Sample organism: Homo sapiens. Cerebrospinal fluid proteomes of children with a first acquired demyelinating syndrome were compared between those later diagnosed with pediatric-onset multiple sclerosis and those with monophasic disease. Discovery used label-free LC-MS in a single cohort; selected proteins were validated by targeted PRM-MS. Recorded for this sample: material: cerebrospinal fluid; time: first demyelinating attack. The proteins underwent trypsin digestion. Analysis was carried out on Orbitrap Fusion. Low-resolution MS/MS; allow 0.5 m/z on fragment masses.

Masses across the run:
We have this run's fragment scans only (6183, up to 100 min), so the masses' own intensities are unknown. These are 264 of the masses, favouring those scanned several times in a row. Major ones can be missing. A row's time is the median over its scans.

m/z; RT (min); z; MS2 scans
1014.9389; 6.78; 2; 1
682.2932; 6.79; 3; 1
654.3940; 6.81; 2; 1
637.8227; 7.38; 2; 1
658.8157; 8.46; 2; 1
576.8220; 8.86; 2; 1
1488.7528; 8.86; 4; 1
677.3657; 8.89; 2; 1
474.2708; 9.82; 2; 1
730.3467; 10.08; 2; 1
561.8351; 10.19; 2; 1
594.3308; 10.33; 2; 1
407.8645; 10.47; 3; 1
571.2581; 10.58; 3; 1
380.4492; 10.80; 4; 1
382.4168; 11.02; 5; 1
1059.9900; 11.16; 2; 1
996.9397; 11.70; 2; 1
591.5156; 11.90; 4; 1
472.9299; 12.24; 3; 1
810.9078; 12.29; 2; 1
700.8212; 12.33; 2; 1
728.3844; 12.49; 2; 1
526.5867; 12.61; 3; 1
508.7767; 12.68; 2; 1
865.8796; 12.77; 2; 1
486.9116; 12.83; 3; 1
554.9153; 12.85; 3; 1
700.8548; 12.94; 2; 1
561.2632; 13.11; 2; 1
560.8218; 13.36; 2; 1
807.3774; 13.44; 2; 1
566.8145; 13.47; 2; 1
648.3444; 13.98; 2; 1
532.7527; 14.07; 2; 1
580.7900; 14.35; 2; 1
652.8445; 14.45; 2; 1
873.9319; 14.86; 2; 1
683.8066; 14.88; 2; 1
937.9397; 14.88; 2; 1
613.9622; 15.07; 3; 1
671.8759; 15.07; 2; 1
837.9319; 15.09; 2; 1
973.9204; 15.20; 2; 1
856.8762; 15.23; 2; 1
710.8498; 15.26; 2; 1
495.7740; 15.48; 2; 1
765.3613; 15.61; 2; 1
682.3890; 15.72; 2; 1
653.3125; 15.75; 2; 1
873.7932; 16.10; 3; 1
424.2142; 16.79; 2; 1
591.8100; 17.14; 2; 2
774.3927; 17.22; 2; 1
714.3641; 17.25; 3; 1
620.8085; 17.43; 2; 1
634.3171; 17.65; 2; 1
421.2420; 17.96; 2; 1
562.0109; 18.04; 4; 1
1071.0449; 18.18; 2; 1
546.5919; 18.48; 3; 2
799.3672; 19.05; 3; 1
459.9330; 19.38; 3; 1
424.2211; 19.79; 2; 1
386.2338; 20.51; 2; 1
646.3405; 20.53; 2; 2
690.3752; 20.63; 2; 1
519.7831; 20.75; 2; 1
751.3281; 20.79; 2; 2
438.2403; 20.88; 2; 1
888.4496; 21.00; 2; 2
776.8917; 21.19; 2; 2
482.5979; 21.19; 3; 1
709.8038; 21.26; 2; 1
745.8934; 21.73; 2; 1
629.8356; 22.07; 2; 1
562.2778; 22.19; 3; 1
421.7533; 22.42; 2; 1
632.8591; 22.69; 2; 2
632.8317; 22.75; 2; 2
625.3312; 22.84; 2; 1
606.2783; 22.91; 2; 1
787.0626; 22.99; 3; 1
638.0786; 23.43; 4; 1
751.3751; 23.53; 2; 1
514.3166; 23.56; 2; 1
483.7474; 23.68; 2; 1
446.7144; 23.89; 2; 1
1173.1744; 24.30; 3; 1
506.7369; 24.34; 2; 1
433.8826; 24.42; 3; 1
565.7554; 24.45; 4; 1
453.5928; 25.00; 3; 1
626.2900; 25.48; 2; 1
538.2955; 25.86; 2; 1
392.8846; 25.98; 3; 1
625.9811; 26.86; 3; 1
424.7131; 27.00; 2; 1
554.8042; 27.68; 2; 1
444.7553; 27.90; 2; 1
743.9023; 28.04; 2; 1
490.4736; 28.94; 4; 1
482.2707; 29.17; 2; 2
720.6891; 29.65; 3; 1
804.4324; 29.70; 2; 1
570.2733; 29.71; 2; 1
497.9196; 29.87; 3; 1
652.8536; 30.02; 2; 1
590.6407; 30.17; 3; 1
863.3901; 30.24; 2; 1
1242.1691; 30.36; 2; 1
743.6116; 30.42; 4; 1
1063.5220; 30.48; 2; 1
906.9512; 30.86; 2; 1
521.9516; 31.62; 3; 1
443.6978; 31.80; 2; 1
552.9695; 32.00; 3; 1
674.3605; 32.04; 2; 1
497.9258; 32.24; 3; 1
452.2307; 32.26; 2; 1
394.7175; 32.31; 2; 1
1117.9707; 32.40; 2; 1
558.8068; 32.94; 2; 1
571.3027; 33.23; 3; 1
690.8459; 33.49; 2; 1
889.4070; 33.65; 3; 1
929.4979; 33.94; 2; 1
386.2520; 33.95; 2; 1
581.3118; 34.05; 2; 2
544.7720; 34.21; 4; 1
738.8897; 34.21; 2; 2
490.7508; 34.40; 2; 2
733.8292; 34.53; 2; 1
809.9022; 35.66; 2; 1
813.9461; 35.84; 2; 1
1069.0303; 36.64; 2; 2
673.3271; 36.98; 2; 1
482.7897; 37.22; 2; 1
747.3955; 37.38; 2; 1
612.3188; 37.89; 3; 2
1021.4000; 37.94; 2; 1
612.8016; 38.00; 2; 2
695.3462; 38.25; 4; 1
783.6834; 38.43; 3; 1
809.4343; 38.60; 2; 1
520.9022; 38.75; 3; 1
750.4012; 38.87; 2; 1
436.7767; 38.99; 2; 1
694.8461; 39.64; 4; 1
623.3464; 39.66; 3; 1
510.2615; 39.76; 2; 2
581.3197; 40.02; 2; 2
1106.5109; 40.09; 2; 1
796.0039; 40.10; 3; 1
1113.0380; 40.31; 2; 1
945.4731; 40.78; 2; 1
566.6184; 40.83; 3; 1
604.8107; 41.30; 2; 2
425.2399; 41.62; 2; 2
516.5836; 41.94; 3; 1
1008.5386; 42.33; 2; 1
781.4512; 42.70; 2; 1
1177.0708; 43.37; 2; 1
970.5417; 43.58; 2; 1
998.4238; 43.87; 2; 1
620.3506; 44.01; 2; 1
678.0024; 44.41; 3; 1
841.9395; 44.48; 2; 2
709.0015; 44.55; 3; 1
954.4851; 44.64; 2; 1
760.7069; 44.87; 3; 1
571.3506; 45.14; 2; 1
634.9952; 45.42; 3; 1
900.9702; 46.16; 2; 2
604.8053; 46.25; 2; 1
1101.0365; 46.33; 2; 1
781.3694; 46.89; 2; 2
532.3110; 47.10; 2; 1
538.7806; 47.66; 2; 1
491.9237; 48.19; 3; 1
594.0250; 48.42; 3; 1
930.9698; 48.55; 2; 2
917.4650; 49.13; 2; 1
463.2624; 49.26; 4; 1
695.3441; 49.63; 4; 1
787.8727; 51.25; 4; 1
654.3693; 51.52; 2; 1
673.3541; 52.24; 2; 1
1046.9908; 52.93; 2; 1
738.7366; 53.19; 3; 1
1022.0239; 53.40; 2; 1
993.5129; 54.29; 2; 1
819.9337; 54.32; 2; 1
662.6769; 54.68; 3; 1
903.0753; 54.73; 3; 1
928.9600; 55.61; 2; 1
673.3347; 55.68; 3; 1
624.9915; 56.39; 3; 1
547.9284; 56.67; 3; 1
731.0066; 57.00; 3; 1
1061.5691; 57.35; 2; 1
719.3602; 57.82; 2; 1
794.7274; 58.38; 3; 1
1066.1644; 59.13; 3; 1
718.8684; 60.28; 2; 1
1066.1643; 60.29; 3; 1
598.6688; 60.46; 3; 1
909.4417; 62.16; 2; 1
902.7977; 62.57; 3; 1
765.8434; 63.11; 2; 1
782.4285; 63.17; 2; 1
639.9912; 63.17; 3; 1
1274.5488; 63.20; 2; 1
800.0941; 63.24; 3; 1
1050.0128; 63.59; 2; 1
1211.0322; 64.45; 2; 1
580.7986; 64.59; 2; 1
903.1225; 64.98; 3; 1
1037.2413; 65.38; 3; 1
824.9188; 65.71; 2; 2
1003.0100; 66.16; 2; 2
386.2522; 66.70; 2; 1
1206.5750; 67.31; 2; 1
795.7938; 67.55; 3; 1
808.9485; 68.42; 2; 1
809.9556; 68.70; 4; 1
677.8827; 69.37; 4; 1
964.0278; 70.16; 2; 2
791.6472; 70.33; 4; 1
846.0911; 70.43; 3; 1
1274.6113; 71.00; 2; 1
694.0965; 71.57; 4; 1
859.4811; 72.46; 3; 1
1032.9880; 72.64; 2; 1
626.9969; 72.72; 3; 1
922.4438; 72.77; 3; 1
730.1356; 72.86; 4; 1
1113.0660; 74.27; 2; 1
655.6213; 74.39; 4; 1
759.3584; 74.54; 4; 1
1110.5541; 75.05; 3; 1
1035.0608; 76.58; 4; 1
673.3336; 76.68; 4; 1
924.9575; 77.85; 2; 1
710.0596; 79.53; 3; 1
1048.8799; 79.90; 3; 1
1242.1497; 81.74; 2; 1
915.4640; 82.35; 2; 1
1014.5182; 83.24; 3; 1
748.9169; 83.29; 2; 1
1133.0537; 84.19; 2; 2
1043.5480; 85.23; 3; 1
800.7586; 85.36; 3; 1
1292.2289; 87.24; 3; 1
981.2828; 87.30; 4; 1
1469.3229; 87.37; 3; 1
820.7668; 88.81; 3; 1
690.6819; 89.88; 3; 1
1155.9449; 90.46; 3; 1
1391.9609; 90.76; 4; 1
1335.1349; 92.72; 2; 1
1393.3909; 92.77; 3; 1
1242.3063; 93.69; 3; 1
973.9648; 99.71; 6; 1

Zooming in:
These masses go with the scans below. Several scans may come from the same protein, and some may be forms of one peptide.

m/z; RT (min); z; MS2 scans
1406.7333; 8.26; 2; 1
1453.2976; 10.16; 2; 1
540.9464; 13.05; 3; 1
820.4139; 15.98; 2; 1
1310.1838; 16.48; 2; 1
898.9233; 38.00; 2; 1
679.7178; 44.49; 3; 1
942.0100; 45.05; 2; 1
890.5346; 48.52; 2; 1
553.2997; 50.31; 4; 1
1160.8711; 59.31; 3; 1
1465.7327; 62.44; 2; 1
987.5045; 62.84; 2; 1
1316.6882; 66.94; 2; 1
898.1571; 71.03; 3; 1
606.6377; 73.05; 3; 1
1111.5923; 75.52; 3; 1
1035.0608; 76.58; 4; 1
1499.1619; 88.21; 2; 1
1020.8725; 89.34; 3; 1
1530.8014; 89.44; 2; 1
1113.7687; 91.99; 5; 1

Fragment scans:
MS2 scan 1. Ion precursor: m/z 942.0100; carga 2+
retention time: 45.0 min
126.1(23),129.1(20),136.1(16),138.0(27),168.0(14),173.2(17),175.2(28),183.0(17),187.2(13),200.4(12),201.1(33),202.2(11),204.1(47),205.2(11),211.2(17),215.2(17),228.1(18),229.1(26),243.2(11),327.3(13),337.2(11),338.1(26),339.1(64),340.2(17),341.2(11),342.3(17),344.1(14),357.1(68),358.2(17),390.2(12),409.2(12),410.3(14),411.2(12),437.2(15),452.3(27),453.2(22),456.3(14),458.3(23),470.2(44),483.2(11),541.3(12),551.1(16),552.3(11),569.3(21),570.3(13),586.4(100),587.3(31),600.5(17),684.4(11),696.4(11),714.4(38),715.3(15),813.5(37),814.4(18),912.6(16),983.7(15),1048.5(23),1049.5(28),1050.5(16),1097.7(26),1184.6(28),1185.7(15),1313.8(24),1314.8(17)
Best match: DIKLENLMLDKDGHIK as its M+1 isotope
P(correct): 0.75
Other contenders: none close
From: RAC-beta serine/threonine-protein kinase (AKT2, P31751) (or a close relative), if the peptide is right
Labelled peaks: 357.1 b3 | 339.1 b3-18 | 470.2 b4 | 201.1 a2 | 452.3 b4-18 | 229.1 b2 | 1313.8 b11 | 569.3 y5 | 129.1 y1-18 | 1314.8 b11 iso1 | 211.2 b2-18 | 358.2 b3 iso1 | 437.2 y4-17 | 696.4 b6-17 | 243.2 y2-17

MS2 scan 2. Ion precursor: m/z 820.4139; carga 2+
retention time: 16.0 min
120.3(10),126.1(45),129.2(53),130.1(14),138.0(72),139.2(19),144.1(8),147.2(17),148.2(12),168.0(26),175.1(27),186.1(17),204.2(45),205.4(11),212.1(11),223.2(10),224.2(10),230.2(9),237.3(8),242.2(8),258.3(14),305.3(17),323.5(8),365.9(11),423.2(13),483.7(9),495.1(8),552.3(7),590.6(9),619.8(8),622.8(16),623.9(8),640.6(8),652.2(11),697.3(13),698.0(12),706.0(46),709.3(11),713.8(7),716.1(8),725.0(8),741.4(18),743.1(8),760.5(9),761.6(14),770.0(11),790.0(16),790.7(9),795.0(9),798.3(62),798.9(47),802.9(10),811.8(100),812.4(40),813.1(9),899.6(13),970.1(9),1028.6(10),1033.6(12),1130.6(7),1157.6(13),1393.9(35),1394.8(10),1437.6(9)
Best match: TKPREEQFNSTFR
P(correct): 0.99
Other contenders: none close
From: Immunoglobulin heavy constant gamma 2 (IGHG2, P01859)
Labelled peaks: 811.8 parent-18^2+ | 706.0 y11^2+ | 175.1 y1 | 741.4 b6 | 899.6 y7 | 423.2 y3 | 1157.6 y9 | 212.1 b2-18 | 770.0 y12^2+ | 120.3 F immonium | 1028.6 y8 | 230.2 b2 | 1130.6 b9

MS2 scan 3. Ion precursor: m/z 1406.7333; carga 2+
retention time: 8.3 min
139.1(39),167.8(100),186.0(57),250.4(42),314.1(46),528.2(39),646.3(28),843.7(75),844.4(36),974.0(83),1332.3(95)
Best match: STLLLYQSPTTGLFPTKTC(cam)GGDQKAK
P(correct): 0.60
Other contenders: none close
From: Phosphorylase b kinase regulatory subunit beta (PHKB, Q93100), if the peptide is right
Labelled peaks: 528.2 b5 | 646.3 y6

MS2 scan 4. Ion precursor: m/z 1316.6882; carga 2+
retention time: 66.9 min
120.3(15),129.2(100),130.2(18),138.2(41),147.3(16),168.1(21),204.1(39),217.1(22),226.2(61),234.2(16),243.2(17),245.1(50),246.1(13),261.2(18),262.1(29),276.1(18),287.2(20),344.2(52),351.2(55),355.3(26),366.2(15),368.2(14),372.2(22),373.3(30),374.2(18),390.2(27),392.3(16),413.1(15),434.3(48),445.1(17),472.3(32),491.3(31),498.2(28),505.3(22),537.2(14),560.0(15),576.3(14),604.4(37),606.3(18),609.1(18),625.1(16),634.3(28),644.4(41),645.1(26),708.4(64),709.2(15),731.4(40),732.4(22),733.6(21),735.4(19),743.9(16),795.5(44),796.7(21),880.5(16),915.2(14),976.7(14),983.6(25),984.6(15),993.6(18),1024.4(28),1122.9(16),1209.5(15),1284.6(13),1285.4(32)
Best match: FNKPFVFLMIEQNTKSPLFM(ox)GK
P(correct): 0.99
Other contenders: none close
From: Alpha-1-antitrypsin (SERPINA1, P01009)
Labelled peaks: 129.2 y1-18 | 708.4 y6 | 351.2 y3 | 245.1 b2-17 | 795.5 y7 | 204.1 y2 | 373.3 b3-17 | 262.1 b2 | 498.2 y4 | 634.3 b5 | 390.2 b3 | 372.2 b3-18 | 606.3 a5 | 993.6 b8 | 234.2 a2 | 880.5 b7 | 709.2 y6 iso1 | 976.7 b8-17

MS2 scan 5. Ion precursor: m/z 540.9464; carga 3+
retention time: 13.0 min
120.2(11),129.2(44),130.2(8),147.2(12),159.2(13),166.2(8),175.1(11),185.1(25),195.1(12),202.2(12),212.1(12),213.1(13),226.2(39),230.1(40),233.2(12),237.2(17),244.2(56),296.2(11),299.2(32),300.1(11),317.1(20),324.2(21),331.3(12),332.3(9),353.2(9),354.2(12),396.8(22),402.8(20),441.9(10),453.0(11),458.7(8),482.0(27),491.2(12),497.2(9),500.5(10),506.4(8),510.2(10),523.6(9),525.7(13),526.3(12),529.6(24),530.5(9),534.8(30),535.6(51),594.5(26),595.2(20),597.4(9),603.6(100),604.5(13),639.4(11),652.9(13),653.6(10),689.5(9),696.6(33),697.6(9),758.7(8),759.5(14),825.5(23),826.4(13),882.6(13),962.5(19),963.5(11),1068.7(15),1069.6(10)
Best match: DNSVHWERPQKPK
P(correct): 0.99
Other contenders: none close
From: Alpha-2-macroglobulin (A2M, P01023)
Labelled peaks: 603.6 y9^2+ | 244.2 y2 | 129.2 y1-18 | 230.1 b2 | 226.2 y2-18 | 696.6 y11^2+ | 299.2 b3-18 or y5^2+ | 534.8 y8^2+ | 402.8 y9^3+ | 317.1 b3 | 1068.7 y8 | 882.6 y7 | 652.9 y10^2+ | 213.1 b2-17 | 159.2 W immonium | 147.2 y1 | 202.2 a2 | 354.2 y3-18 | 212.1 b2-18 | 441.9 y7^2+ | 1069.6 y8 iso1 | 500.5 y4 | 597.4 y5 | 689.5 b11^2+

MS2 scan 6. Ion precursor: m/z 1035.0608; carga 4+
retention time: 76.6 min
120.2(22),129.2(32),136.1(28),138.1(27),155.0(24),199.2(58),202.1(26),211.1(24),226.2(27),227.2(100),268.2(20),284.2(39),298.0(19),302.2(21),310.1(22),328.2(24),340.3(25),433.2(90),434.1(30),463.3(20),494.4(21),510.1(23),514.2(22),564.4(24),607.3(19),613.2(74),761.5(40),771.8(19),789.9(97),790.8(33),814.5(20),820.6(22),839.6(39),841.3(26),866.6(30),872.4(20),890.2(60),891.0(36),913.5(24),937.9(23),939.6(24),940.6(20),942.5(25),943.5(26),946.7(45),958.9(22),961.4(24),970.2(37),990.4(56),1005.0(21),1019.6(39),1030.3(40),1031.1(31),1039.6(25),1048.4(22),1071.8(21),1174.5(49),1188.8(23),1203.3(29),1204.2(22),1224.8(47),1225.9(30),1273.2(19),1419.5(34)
Best match: LLLPGIYTVSATAPGYDPETVTVTVGPAEPTLVNFHLKR
P(correct): 0.99
Other contenders: none close
From: Carboxypeptidase N catalytic chain (CPN1, P15169)
Labelled peaks: 227.2 b2 | 789.9 y14^2+ | 613.2 y10^2+ | 890.2 y16^2+ | 199.2 a2 | 1224.8 y10 | 946.7 y26^3+ | 761.5 y13^2+ | 839.6 y15^2+ | 970.2 y27^3+ | 1419.5 y26^2+ | 1225.9 y10 iso1 | 1203.3 y22^2+ | 136.1 Y immonium | 340.3 b3 | 1039.6 y19^2+ or b10-18 | 942.5 a9 | 913.5 y7 | 939.6 y17^2+ | 564.4 y9^2+ | 120.2 F immonium | 494.4 b5 | 814.5 y6 | 607.3 b6

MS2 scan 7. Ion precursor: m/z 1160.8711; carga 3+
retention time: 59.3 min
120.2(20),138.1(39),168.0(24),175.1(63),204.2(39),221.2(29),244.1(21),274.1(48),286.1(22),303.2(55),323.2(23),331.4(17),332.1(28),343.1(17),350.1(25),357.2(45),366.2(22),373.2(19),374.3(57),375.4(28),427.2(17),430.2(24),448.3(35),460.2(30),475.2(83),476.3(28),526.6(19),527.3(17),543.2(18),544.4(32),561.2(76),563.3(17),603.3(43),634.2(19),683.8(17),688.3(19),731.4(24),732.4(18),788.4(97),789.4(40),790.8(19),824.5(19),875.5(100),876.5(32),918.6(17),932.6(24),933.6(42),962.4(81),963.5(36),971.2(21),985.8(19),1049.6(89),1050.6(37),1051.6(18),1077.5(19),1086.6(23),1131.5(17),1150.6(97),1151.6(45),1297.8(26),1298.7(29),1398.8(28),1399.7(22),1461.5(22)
Best match: ADIGCTPGSGKDYAGVFSDAGLTFTSSSGQQTAQR
P(correct): 0.98
Other contenders: none close
From: Complement C3 (C3, P01024)
Labelled peaks: 875.5 y8 | 1150.6 y11 | 788.4 y7 | 1049.6 y10 | 475.2 y4 | 962.4 y9 | 561.2 b6 | 175.1 y1 | 374.3 y3 | 303.2 y2 | 1151.6 y11 iso1 | 357.2 b4 | 603.3 y5 | 789.4 y7 iso1 | 1050.6 y10 iso1 | 963.5 y9 iso1 | 876.5 y8 iso1 | 460.2 b5 | 1398.8 y13 | 476.3 y4 iso1 | 731.4 y6 | 430.2 b10^2+ | 286.1 y2-17 | 366.2 y6^2+ | 1399.7 y13 iso1 | 120.2 F immonium | 985.8 b21^2+

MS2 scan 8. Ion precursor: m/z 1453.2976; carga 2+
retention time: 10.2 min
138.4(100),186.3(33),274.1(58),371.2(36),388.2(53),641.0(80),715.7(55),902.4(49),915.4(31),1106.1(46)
Best match: KMEVINLTTLPM(ox)IPVDEHLAVSLVAR
P(correct): 0.40
Other contenders: KM(ox)EVINLTTLPMIPVDEHLAVSLVAR, probability 0.20
The peaks do not settle the modification site.
From: Protein FAM227A (FAM227A, F5H4B4), if the peptide is right
Labelled peaks (best match): 715.7 y7 or b6 | 371.2 b3-18

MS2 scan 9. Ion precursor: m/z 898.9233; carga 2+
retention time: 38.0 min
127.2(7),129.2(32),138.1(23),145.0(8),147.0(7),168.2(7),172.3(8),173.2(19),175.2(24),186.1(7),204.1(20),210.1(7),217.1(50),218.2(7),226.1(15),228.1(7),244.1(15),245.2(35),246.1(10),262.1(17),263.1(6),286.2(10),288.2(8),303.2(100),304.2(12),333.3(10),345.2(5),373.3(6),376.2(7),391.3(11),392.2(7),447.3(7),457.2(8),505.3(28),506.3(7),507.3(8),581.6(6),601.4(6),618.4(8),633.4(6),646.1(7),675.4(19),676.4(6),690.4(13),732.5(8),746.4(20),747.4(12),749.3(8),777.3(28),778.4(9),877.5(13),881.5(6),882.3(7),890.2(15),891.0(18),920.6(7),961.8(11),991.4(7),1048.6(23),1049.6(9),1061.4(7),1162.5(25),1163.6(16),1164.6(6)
Best match: MLFDKNGNMAGISDQR
P(correct): 0.99
Other contenders: none close
From: Heparin cofactor 2 (SERPIND1, P05546)
Labelled peaks: 303.2 y2 | 217.1 a2 | 245.2 b2 | 505.3 y4 | 1162.5 y11 | 175.2 y1 | 1048.6 y10 | 746.4 y7 | 675.4 y6 | 1163.6 y11 iso1 | 890.2 parent-18^2+ | 877.5 y8 | 690.4 b13^2+ | 747.4 y7 iso1 | 286.2 y2-17 | 1049.6 y10 iso1 | 618.4 y5 or b5-17 | 749.3 b6 | 732.5 b6-17 | 507.3 b4 | 646.1 y12^2+ | 506.3 y4 iso1 | 991.4 y9 | 392.2 b3 | 920.6 b8 | 601.4 y5-17 | 676.4 y6 iso1

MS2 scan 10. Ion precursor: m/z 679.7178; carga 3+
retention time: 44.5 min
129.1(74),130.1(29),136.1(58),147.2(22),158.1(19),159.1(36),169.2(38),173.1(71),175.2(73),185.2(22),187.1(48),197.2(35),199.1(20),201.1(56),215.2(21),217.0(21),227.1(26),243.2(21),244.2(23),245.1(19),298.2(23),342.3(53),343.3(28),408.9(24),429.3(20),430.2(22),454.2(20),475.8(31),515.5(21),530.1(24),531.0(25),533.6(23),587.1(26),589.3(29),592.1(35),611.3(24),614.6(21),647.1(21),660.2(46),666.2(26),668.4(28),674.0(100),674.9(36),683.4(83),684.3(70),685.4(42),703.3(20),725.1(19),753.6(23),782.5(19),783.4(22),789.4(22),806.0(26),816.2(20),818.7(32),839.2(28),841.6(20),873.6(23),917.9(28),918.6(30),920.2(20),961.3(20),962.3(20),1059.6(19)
Best match: VFREFHLHLRLPMSVR
P(correct): 0.99
Other contenders: none close
From: Complement C4-B (C4B, P0C0L5) (or a close relative)
Labelled peaks: 674.0 parent-18^3+ | 175.2 y1 | 589.3 y5 | 839.2 b13^2+ | 668.4 b10^2+ | 611.3 y10^2+ | 408.9 b6^2+ | 873.6 b14-18^2+ | 753.6 y12^2+ | 533.6 b8^2+ | 816.2 b6 | 158.1 y1-17 | 725.1 b11^2+

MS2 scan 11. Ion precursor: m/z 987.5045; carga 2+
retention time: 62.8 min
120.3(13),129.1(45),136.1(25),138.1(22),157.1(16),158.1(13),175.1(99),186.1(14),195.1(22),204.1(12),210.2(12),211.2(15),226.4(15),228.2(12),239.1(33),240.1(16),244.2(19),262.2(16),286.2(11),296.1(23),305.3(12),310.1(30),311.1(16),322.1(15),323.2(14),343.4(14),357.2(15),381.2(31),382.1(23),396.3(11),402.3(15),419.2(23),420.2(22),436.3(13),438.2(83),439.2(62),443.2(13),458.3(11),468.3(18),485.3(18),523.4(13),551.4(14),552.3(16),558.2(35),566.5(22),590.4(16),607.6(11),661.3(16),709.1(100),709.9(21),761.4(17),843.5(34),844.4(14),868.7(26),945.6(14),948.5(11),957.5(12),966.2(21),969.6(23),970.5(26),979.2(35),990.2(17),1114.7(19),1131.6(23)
Best match: THGFDGLDLAWLYPGRR
P(correct): 0.99
Other contenders: none close
From: Chitinase-3-like protein 1 (CHI3L1, P36222)
Labelled peaks: 709.1 y12^2+ | 175.1 y1 | 558.2 b5 | 843.5 b8 | 239.1 b2 | 868.7 y15^2+ | 136.1 Y immonium | 296.1 b3 | 1131.6 y9 | 566.5 y9^2+ | 1114.7 y9-17 | 485.3 y4 | 761.4 y6 | 157.1 y1-18 | 211.2 a2 | 844.4 b8 iso1 | 443.2 b4

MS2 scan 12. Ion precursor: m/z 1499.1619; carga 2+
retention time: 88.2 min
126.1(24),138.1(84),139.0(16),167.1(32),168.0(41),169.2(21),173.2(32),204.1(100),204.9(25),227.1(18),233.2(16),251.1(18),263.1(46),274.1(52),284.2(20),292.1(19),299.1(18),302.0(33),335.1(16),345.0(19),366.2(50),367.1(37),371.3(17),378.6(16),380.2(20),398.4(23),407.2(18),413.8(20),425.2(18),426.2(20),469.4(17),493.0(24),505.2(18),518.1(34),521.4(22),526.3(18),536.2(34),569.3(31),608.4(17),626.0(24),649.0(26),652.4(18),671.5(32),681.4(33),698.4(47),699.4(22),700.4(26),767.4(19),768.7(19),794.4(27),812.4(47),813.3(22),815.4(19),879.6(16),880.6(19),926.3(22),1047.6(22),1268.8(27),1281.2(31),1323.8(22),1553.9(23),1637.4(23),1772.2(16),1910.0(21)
Best match: DWSFYLLYYTEFTPTEKDEYAC(cam)R
P(correct): 0.90
Other contenders: none close
From: Beta-2-microglobulin (B2M, P61769)
Labelled peaks: 274.1 a2 | 812.4 b6 | 698.4 y5 | 518.1 b4-18 | 536.2 b4 | 302.0 b2 | 569.3 y4 | 1268.8 y10 | 794.4 b6-18 | 1910.0 y15 or b15-18 | 284.2 b2-18 | 371.3 b3-18 | 335.1 y2

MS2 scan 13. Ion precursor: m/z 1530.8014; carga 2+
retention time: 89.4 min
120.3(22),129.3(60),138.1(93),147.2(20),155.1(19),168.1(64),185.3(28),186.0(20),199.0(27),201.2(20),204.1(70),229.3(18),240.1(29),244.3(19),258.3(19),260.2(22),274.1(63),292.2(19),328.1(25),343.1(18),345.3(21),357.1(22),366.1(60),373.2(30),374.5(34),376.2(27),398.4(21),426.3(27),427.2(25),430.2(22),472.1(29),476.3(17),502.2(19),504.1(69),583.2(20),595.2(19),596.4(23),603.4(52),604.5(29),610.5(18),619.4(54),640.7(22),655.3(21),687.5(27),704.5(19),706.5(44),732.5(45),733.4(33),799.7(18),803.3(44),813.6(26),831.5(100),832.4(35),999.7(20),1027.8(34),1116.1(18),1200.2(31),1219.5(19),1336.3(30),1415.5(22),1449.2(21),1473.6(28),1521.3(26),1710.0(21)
Best match: VEKFDLVPVPTNLYGDFFTGDAYVILK
P(correct): 0.90
Other contenders: none close
From: Gelsolin (GSN, P06396)
Labelled peaks: 831.5 b7 | 504.1 b4 | 129.3 y1-18 | 619.4 b5 | 732.5 b6 | 706.5 y6 | 832.4 b7 iso1 | 1027.8 b9 | 373.2 y3 | 813.6 b7-18 | 120.3 F immonium | 357.1 b3 | 260.2 y2 | 999.7 a9 | 201.2 a2 | 147.2 y1 | 704.5 a6 | 229.3 b2 | 476.3 a4

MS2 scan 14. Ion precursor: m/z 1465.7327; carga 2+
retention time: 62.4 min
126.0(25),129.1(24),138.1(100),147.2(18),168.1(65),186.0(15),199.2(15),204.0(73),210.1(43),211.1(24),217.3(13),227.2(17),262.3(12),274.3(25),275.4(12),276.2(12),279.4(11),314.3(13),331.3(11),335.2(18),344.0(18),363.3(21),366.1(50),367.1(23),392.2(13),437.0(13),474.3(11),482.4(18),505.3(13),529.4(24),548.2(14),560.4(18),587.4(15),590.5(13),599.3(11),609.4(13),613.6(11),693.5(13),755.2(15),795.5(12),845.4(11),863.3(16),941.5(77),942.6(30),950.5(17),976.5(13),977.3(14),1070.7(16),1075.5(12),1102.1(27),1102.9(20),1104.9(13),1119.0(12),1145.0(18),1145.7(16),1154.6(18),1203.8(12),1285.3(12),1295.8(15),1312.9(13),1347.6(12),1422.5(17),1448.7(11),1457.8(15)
Best match: SEFPESWLWNVEDLKEPPKNGISTK
P(correct): 0.90
Other contenders: none close
From: Complement C3 (C3, P01024)
Labelled peaks: 941.5 y9 | 942.6 y9 iso1 | 129.1 y1-18 | 147.2 y1 | 335.2 y3 | 1422.5 y24^2+ | 1070.7 y10 | 863.3 b7 | 199.2 b2-18 | 217.3 b2 | 976.5 b8 | 505.3 y5 | 590.5 b5 | 1347.6 a11 | 845.4 b7-18

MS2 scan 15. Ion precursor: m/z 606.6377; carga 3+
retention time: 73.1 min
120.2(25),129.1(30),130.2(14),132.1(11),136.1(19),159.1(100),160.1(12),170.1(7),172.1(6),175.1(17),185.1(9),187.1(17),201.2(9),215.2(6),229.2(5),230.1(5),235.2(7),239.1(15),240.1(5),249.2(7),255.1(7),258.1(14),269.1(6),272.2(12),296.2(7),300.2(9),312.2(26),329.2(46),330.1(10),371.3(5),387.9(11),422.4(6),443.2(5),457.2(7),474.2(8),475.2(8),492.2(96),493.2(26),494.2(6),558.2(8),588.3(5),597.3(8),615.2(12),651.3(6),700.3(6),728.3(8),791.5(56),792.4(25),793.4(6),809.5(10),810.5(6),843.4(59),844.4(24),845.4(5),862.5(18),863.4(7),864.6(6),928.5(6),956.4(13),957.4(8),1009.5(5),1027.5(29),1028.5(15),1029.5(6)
Compared with scan 11, this peptide measures about 156.10 Da lighter. Recurring here: that scan's b2, b3, b4, b5, b8 and y1. Shifted by that mass: that scan's y4 to 329.2 (y3 here).
Best match: THGFDGLDLAWLYPGR
P(correct): 0.99
Other contenders: none close
From: Chitinase-3-like protein 1 (CHI3L1, P36222)
Labelled peaks: 159.1 W immonium | 492.2 y4 | 843.4 b8 | 791.5 y6 | 329.2 y3 | 1027.5 b10 | 312.2 y3-17 | 493.2 y4 iso1 | 792.4 y6 iso1 | 844.4 b8 iso1 | 136.1 Y immonium | 862.5 y7 | 175.1 y1 | 239.1 b2 | 1028.5 b10 iso1 | 956.4 b9 | 615.2 b6 | 957.4 b9 iso1 | 558.2 b5 | 728.3 b7 | 597.3 b6-18 | 474.2 y4-18 | 863.4 y7 iso1 | 296.2 b3 | 700.3 a7 | 215.2 y2-17 | 422.4 b8^2+ | 443.2 b4 | 1009.5 b10-18

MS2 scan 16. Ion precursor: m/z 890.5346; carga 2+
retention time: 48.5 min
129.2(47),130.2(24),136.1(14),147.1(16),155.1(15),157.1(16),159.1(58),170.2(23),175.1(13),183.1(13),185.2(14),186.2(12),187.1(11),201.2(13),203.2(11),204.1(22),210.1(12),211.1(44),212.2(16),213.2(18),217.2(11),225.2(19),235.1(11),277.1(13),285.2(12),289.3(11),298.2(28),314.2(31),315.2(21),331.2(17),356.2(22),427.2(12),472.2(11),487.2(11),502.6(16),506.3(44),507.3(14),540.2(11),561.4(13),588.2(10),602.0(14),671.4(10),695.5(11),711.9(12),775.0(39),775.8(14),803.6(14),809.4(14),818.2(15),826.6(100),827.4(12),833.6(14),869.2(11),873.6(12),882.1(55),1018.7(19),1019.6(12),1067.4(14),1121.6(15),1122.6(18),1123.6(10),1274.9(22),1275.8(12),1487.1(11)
Best match: RHPDYSVVLLLRLAK
P(correct): 0.99
Other contenders: none close
From: Albumin (ALB, P02768)
Labelled peaks: 826.6 y7 | 129.2 a1 | 506.3 b4 | 314.2 y3-17 | 1274.9 y11 | 331.2 y3 | 147.1 y1 | 507.3 b4 iso1 | 136.1 Y immonium | 201.2 y2-17 | 277.1 b2-17 | 1275.8 y11 iso1 | 695.5 y12^2+ or y6-18 | 1487.1 y13

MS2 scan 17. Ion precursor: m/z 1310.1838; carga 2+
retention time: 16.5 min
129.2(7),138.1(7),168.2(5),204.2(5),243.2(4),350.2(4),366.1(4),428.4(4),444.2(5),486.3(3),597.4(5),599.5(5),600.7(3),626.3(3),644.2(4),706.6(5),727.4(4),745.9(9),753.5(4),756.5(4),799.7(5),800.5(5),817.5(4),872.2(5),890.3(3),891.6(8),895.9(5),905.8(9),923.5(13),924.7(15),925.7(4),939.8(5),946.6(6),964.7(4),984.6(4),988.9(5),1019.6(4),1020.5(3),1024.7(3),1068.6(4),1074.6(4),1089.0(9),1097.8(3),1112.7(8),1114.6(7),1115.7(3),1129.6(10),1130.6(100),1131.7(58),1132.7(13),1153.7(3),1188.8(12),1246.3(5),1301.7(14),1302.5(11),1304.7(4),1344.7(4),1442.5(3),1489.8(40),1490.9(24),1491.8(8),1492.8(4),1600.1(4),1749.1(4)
Best match: SLNEEAVKKDNSVHWERPQKPK
P(correct): 0.90
Other contenders: none close
From: Alpha-2-macroglobulin (A2M, P01023)
Labelled peaks: 1188.8 b20^2+ or y9-17 | 1089.0 y18^2+ | 129.2 y1-18 | 1114.6 b10 | 597.4 y5 | 444.2 b4 | 753.5 y6 | 1749.1 y14 | 1068.6 y8 | 1304.7 y10 | 644.2 b6 | 626.3 b6-18 | 1115.7 b10 iso1

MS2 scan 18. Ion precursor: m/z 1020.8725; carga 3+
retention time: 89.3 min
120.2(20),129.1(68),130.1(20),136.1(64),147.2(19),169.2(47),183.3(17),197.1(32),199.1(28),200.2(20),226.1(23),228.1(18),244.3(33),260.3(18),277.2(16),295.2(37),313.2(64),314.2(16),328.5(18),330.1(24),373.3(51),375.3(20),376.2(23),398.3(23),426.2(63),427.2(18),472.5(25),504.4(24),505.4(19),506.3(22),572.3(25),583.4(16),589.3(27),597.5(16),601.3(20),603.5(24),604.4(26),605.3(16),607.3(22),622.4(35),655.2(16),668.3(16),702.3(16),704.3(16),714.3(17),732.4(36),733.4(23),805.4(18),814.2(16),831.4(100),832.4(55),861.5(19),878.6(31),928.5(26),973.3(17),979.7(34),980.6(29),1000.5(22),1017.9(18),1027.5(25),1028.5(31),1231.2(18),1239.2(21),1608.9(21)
The same neutral mass as scan 13, at another charge and at about the same time. Recurring here: scan 13's b4, b6, b7, b9, y1, y2 and y3.
Best match: VEKFDLVPVPTNLYGDFFTGDAYVILK
P(correct): 0.98
Other contenders: none close
From: Gelsolin (GSN, P06396)
Labelled peaks: 831.4 b7 | 129.1 y1-18 | 136.1 Y immonium | 832.4 b7 iso1 | 373.3 y3 | 732.4 b6 | 979.7 y9 | 878.6 y8 | 928.5 b8 | 1027.5 b9 | 472.5 y4 | 504.4 b4 | 1608.9 y14 | 601.3 b5-18 | 120.2 F immonium | 861.5 y15^2+ or y8-17 | 147.2 y1 | 1017.9 y18^2+ | 260.3 y2 | 805.4 y14^2+ | 714.3 b6-18 or y13-18^2+

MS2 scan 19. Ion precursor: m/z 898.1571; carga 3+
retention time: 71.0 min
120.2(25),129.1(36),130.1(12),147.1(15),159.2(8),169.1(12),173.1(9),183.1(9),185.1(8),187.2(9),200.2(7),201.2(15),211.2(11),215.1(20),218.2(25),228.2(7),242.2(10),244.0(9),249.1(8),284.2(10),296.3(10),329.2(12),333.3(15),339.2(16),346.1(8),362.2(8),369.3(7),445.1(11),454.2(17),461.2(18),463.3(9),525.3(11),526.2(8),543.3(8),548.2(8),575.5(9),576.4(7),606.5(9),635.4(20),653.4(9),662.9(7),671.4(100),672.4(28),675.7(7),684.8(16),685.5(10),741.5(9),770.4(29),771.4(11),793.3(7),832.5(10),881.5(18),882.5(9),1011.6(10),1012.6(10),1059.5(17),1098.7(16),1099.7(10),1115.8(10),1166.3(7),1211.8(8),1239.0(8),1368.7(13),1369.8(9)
Best match: VDFTLSSERDFALLSLQVPLKDAK
P(correct): 0.99
Other contenders: none close
From: Complement C4-B (C4B, P0C0L5) (or a close relative)
Labelled peaks: 671.4 y6 | 129.1 y1-18 | 770.4 y7 | 672.4 y6 iso1 | 120.2 F immonium | 218.2 y2 | 635.4 a6 | 215.1 b2 | 461.2 y4 | 684.8 b12^2+ | 1098.7 y10 | 201.2 y2-17 | 147.1 y1 | 333.3 y3 | 1368.7 b12 | 445.1 b4-18 | 771.4 y7 iso1 | 832.5 b15-18^2+ | 1099.7 y10 iso1 | 1115.8 y20^2+ | 1011.6 y9 or b18^2+ | 606.5 y11^2+ | 187.2 a2 | 1369.8 b12 iso1 | 741.5 b13^2+ | 463.3 b4 | 1211.8 y11 | 362.2 b3 | 1166.3 y21^2+ | 662.9 y12^2+ | 200.2 y2-18 | 675.7 b12-18^2+

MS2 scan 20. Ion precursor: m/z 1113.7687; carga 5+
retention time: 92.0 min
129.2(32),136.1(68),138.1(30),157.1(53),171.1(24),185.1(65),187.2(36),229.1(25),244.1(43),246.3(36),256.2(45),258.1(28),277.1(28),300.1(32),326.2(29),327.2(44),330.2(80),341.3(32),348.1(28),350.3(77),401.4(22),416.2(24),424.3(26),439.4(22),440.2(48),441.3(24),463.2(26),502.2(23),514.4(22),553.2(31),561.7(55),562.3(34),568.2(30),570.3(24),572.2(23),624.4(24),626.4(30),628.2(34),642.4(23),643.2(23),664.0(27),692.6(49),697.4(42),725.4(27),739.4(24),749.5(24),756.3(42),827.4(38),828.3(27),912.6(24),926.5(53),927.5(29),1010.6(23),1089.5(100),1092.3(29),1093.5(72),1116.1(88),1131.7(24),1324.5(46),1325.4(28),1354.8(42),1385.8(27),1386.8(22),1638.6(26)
Best match: none found

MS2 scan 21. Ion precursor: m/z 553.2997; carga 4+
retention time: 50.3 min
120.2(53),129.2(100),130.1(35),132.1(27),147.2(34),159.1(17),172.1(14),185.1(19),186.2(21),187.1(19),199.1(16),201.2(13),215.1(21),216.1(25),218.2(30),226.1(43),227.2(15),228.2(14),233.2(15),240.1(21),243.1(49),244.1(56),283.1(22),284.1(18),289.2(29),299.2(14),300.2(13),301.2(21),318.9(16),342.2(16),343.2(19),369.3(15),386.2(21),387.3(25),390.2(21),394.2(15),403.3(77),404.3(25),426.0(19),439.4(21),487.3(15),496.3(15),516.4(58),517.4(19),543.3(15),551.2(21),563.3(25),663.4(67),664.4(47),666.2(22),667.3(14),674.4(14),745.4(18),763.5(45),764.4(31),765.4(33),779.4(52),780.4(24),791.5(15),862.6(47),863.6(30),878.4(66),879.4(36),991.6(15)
Best match: QVFLYPEKDEPTYILNIK
P(correct): 0.90
Other contenders: none close
From: Apolipoprotein B-100 (APOB, P04114)
Labelled peaks: 129.2 y1-18 | 244.1 y4^2+ | 120.2 F immonium | 862.6 b14^2+ | 763.5 y6 | 147.2 y1 | 487.3 y4

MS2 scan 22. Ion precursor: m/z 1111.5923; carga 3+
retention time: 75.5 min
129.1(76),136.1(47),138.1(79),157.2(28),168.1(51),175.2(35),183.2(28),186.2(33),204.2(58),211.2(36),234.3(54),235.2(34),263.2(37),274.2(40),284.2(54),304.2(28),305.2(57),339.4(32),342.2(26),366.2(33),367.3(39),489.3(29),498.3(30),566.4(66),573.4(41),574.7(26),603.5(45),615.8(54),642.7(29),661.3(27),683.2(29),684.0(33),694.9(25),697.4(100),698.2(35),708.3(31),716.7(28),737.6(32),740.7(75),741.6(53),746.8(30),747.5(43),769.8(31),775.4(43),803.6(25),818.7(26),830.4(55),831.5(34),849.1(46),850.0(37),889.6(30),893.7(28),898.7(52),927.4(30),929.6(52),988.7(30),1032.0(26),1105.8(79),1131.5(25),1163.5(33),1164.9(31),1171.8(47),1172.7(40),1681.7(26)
Best match: KNPREDYLDVYVFGVGPLVNQVNINALASK
P(correct): 0.99
Other contenders: none close
From: Complement factor B (CFB, P00751)
Labelled peaks: 697.4 b11^2+ | 1105.8 parent-18^3+ | 566.4 b9^2+ | 305.2 y3 | 830.4 y8 | 234.3 y2 | 898.7 b15^2+ | 929.6 y9 | 1171.8 y11 | 136.1 Y immonium | 849.1 b14^2+ | 603.5 y6 | 1172.7 y11 iso1 | 831.5 y8 iso1 | 769.8 y15^2+ | 889.6 b15-18^2+ | 988.7 a8 | 927.4 b16^2+ | 489.3 y5 | 716.7 y7 | 304.2 b5-18^2+ | 1032.0 b18^2+ | 1131.5 b9

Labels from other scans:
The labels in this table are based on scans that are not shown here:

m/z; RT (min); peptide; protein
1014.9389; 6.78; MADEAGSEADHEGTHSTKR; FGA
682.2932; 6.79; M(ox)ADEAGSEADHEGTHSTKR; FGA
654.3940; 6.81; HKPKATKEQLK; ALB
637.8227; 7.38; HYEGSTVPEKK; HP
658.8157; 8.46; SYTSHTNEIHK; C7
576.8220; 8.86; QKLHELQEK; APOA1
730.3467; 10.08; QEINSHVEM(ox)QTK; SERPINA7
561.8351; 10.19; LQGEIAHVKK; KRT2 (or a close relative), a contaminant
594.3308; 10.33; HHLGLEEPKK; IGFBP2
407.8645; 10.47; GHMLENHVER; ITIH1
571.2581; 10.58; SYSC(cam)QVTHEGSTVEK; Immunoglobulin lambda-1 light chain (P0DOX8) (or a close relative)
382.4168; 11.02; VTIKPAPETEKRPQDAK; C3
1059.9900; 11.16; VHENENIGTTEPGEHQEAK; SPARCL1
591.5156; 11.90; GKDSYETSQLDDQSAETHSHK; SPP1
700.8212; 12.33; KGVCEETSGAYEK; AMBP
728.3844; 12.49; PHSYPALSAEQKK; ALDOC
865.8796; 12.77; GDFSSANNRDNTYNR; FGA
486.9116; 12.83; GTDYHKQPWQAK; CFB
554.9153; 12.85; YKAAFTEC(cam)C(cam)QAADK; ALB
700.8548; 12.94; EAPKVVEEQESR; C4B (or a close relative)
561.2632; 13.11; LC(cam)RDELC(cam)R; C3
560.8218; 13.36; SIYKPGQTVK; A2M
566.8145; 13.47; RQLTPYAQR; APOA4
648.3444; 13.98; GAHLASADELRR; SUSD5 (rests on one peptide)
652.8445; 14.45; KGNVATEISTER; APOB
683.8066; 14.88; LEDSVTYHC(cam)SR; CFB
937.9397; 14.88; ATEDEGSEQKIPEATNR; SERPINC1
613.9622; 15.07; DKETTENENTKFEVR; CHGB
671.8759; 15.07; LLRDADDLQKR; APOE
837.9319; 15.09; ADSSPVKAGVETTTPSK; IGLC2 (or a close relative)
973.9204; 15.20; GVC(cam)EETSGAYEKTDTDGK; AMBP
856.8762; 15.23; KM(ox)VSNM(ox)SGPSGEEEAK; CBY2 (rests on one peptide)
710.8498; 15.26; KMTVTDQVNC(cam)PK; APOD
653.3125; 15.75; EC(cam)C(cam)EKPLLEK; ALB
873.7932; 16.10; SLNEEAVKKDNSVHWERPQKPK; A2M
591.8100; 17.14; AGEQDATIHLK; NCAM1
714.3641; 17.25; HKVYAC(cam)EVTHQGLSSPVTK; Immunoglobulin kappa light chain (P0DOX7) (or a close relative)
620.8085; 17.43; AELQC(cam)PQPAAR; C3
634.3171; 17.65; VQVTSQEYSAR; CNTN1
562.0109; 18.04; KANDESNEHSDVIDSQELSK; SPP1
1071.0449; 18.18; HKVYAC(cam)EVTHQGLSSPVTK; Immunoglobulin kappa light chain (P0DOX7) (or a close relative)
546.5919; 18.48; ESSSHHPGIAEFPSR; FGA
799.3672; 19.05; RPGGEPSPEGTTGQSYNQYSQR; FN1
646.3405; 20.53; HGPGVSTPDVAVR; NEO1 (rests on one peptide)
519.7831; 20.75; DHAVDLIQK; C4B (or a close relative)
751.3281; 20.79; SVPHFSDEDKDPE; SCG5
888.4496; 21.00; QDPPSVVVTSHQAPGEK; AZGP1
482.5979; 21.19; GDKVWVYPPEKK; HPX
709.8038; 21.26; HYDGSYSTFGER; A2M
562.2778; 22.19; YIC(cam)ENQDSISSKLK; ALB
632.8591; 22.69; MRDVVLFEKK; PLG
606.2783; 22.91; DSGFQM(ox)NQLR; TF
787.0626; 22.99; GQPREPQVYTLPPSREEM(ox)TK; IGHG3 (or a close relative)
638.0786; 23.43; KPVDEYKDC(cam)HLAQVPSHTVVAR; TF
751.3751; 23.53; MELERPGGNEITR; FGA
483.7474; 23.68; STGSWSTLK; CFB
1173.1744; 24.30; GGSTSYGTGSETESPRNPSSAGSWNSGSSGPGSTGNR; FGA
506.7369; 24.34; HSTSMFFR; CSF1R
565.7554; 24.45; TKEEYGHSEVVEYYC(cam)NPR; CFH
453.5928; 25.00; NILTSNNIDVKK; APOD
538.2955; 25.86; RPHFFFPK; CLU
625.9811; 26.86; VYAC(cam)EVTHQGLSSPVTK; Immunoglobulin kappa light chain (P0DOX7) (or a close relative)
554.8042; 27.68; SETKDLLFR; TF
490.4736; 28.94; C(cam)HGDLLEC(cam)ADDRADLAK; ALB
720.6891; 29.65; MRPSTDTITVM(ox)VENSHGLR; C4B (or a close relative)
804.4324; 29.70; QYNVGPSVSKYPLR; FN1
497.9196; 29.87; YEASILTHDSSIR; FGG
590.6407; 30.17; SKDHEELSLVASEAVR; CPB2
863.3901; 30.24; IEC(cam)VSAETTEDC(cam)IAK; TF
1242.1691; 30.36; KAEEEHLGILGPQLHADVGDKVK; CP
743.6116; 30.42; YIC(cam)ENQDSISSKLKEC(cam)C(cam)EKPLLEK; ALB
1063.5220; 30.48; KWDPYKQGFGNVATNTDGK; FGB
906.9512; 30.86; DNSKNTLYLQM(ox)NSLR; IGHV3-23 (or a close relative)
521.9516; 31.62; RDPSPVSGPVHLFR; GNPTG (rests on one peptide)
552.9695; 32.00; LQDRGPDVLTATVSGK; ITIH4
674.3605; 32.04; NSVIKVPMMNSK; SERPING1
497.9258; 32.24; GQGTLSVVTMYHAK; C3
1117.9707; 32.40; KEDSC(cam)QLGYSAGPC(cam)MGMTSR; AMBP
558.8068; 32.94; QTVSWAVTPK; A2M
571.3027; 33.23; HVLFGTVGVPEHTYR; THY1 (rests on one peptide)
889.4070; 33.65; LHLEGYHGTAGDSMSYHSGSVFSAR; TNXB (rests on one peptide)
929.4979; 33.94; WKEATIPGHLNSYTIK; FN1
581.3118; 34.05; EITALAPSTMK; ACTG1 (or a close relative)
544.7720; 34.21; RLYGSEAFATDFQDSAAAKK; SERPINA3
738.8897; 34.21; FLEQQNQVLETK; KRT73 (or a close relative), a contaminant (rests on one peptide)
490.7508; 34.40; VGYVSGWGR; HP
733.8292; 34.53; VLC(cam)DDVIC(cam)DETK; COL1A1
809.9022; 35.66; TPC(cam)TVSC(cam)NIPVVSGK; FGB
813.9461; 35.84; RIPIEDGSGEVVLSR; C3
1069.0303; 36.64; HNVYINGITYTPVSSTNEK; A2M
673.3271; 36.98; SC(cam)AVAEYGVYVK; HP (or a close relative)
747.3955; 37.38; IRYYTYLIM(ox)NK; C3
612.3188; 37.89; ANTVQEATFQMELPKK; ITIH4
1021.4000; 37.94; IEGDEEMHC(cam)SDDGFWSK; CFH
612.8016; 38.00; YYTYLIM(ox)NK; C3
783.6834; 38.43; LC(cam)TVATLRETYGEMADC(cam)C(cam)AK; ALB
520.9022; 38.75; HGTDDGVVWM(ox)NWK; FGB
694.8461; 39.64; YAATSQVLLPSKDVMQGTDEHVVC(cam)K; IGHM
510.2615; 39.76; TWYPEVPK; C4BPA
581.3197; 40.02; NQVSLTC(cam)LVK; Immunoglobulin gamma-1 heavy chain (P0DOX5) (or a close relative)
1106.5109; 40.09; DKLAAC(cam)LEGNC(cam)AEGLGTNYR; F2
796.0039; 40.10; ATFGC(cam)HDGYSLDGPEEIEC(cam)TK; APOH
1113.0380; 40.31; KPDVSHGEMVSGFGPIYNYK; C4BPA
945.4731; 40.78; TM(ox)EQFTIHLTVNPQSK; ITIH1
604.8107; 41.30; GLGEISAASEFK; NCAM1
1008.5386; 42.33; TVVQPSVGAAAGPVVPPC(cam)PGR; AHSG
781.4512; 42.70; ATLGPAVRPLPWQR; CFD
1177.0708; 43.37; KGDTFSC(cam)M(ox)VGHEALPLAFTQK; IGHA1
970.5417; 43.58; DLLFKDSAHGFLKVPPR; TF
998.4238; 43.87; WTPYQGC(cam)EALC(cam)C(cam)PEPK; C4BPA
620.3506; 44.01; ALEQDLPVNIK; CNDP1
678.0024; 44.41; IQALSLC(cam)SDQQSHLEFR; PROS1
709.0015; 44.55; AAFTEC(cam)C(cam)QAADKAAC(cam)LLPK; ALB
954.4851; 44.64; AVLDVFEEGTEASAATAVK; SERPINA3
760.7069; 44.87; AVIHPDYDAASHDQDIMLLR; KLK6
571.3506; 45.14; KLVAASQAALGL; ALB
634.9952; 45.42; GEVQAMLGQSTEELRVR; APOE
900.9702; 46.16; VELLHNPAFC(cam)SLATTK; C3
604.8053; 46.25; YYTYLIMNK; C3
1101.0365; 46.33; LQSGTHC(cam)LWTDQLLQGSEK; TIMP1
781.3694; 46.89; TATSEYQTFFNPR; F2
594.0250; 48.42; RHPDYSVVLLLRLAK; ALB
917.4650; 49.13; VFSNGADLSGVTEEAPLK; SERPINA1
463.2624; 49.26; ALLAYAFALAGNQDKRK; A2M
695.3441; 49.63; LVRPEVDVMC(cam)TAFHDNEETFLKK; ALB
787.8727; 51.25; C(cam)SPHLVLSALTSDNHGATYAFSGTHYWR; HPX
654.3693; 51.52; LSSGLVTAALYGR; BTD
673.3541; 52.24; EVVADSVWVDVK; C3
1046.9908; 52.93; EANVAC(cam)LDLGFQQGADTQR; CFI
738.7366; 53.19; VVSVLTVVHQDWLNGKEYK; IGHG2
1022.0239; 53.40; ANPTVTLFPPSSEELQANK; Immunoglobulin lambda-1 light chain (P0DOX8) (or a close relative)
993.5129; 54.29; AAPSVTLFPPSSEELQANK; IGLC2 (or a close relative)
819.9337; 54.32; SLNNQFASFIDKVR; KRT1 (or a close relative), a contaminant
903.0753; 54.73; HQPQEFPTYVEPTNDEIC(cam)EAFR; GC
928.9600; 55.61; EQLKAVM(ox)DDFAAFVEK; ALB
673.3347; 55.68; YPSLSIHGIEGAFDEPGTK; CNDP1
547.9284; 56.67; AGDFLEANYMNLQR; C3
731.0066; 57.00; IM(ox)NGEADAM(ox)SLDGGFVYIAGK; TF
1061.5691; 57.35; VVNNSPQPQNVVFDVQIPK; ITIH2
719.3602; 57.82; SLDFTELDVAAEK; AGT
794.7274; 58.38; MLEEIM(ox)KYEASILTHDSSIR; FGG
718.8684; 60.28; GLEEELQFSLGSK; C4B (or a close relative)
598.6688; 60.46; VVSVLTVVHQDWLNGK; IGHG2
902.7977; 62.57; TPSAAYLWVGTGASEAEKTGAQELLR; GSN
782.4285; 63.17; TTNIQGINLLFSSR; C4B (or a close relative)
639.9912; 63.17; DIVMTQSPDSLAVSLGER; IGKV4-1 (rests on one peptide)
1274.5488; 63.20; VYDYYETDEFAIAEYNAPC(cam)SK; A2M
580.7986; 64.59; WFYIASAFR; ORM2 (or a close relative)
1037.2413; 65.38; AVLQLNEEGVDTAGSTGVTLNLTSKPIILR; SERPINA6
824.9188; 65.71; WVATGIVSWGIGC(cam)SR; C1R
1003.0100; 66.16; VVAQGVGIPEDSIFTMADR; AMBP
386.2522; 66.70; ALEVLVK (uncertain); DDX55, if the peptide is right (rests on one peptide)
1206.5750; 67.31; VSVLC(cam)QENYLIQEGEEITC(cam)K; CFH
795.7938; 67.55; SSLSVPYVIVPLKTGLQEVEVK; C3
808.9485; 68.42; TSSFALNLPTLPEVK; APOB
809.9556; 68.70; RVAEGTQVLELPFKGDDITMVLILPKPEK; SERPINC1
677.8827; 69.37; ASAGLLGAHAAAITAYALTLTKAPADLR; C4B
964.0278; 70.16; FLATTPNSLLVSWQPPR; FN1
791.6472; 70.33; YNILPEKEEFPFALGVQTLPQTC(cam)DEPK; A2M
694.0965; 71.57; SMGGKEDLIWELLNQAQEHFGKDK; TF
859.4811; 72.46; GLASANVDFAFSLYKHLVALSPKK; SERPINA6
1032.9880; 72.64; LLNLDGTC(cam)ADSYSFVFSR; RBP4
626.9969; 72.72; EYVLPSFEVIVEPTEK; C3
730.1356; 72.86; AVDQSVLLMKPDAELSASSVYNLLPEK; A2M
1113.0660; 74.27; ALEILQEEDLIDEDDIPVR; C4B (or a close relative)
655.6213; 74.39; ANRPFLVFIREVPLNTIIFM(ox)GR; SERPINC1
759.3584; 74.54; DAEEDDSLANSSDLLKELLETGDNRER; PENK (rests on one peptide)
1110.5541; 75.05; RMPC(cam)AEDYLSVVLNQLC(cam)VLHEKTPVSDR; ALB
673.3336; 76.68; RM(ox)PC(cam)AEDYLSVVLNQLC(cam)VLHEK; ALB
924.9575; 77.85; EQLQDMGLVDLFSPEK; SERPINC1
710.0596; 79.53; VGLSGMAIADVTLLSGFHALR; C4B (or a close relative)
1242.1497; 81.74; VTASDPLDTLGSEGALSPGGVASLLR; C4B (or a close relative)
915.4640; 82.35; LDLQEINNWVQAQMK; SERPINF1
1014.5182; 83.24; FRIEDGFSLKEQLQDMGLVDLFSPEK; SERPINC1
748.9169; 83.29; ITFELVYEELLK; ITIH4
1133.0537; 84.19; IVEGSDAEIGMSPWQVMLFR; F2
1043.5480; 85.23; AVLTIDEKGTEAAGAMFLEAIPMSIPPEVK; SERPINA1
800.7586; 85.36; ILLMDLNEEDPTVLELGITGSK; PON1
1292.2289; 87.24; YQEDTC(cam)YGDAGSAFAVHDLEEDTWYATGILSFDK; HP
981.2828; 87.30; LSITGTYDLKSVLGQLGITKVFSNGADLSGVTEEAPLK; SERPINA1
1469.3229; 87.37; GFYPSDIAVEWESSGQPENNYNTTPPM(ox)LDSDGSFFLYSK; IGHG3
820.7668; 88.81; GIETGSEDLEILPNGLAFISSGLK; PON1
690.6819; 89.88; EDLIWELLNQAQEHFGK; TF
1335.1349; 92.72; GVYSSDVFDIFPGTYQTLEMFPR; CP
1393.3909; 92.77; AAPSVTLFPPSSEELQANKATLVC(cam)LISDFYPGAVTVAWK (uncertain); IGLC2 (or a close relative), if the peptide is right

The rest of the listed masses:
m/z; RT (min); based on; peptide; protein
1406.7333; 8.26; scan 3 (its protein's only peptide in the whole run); STLLLYQSPTTGLFPTKTC(cam)GGDQKAK (uncertain); PHKB, if the peptide is right (rests on one peptide)
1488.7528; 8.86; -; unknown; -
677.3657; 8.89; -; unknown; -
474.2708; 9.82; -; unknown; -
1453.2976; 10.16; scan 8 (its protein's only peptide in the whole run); KMEVINLTTLPM(ox)IPVDEHLAVSLVAR (only a guess); FAM227A, if the peptide is right (rests on one peptide)
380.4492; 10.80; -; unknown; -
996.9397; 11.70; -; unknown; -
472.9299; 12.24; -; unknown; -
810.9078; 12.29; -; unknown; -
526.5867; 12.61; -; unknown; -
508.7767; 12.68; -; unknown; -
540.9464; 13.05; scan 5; DNSVHWERPQKPK; A2M
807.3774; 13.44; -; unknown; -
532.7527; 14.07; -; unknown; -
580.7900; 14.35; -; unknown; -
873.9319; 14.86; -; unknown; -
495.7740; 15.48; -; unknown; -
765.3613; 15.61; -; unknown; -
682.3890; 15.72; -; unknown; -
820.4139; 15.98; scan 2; TKPREEQFNSTFR; IGHG2
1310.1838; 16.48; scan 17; SLNEEAVKKDNSVHWERPQKPK; A2M
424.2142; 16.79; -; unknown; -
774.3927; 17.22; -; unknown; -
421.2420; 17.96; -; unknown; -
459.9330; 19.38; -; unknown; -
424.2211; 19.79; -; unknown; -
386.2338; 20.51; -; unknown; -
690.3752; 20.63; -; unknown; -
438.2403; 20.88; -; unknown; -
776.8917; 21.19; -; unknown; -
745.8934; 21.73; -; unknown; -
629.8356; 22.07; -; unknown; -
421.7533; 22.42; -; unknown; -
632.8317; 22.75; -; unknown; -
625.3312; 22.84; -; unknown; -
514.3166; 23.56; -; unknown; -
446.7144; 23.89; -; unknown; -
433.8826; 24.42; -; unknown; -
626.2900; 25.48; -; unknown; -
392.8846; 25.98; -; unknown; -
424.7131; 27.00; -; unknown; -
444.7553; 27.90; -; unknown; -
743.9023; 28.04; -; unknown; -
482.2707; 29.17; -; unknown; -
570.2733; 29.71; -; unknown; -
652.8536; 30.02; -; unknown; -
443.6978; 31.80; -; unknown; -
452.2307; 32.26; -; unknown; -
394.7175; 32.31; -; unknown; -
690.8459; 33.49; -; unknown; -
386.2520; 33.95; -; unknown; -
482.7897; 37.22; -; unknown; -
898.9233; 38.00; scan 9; MLFDKNGNMAGISDQR; SERPIND1
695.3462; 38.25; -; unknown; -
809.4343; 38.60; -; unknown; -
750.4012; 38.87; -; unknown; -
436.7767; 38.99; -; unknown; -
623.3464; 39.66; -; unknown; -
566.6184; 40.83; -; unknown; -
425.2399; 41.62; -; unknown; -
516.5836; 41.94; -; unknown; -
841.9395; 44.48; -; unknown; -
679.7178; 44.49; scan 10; VFREFHLHLRLPMSVR; C4B (or a close relative)
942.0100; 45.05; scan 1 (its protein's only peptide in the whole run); DIKLENLMLDKDGHIK as its M+1 isotope (uncertain); AKT2 (or a close relative), if the peptide is right (rests on one peptide)
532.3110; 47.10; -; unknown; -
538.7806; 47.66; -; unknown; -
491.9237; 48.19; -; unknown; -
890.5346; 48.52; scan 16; RHPDYSVVLLLRLAK; ALB
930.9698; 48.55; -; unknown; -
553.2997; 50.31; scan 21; QVFLYPEKDEPTYILNIK; APOB
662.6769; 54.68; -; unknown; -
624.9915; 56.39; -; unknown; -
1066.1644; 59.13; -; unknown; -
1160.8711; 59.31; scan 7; ADIGCTPGSGKDYAGVFSDAGLTFTSSSGQQTAQR; C3
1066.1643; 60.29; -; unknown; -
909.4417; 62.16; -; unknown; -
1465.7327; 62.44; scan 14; SEFPESWLWNVEDLKEPPKNGISTK; C3
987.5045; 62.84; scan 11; THGFDGLDLAWLYPGRR; CHI3L1
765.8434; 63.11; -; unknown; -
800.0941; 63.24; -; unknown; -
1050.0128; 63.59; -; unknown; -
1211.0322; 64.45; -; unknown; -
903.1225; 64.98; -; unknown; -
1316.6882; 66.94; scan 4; FNKPFVFLMIEQNTKSPLFM(ox)GK; SERPINA1
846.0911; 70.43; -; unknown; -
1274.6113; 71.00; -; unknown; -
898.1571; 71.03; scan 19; VDFTLSSERDFALLSLQVPLKDAK; C4B (or a close relative)
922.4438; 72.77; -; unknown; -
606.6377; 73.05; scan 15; THGFDGLDLAWLYPGR; CHI3L1
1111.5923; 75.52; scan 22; KNPREDYLDVYVFGVGPLVNQVNINALASK; CFB
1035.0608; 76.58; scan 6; LLLPGIYTVSATAPGYDPETVTVTVGPAEPTLVNFHLKR; CPN1
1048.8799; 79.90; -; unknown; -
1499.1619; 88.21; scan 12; DWSFYLLYYTEFTPTEKDEYAC(cam)R; B2M
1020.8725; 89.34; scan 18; VEKFDLVPVPTNLYGDFFTGDAYVILK; GSN
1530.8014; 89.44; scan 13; VEKFDLVPVPTNLYGDFFTGDAYVILK; GSN
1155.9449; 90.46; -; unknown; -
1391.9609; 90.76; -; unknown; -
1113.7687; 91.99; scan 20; unknown; -
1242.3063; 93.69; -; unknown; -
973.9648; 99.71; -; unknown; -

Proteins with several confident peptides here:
- Scans 5 and 17: 2 peptides of Alpha-2-macroglobulin (A2M, P01023). These scans cover residues 1169-1190 of its 1474 residues.
- Scans 7 and 14: 2 peptides of Complement C3 (C3, P01024). These scans cover residues 623-657 and 765-789 of its 1663 residues.
- Scans 10 and 19: 2 peptides of Complement C4-B (C4B, P0C0L5). These scans cover residues 72-95 and 829-844 of its 1744 residues. Each could also come from a close relative.
- Scans 11 and 15: 2 peptides of Chitinase-3-like protein 1 (CHI3L1, P36222). These scans cover residues 129-145 of its 383 residues.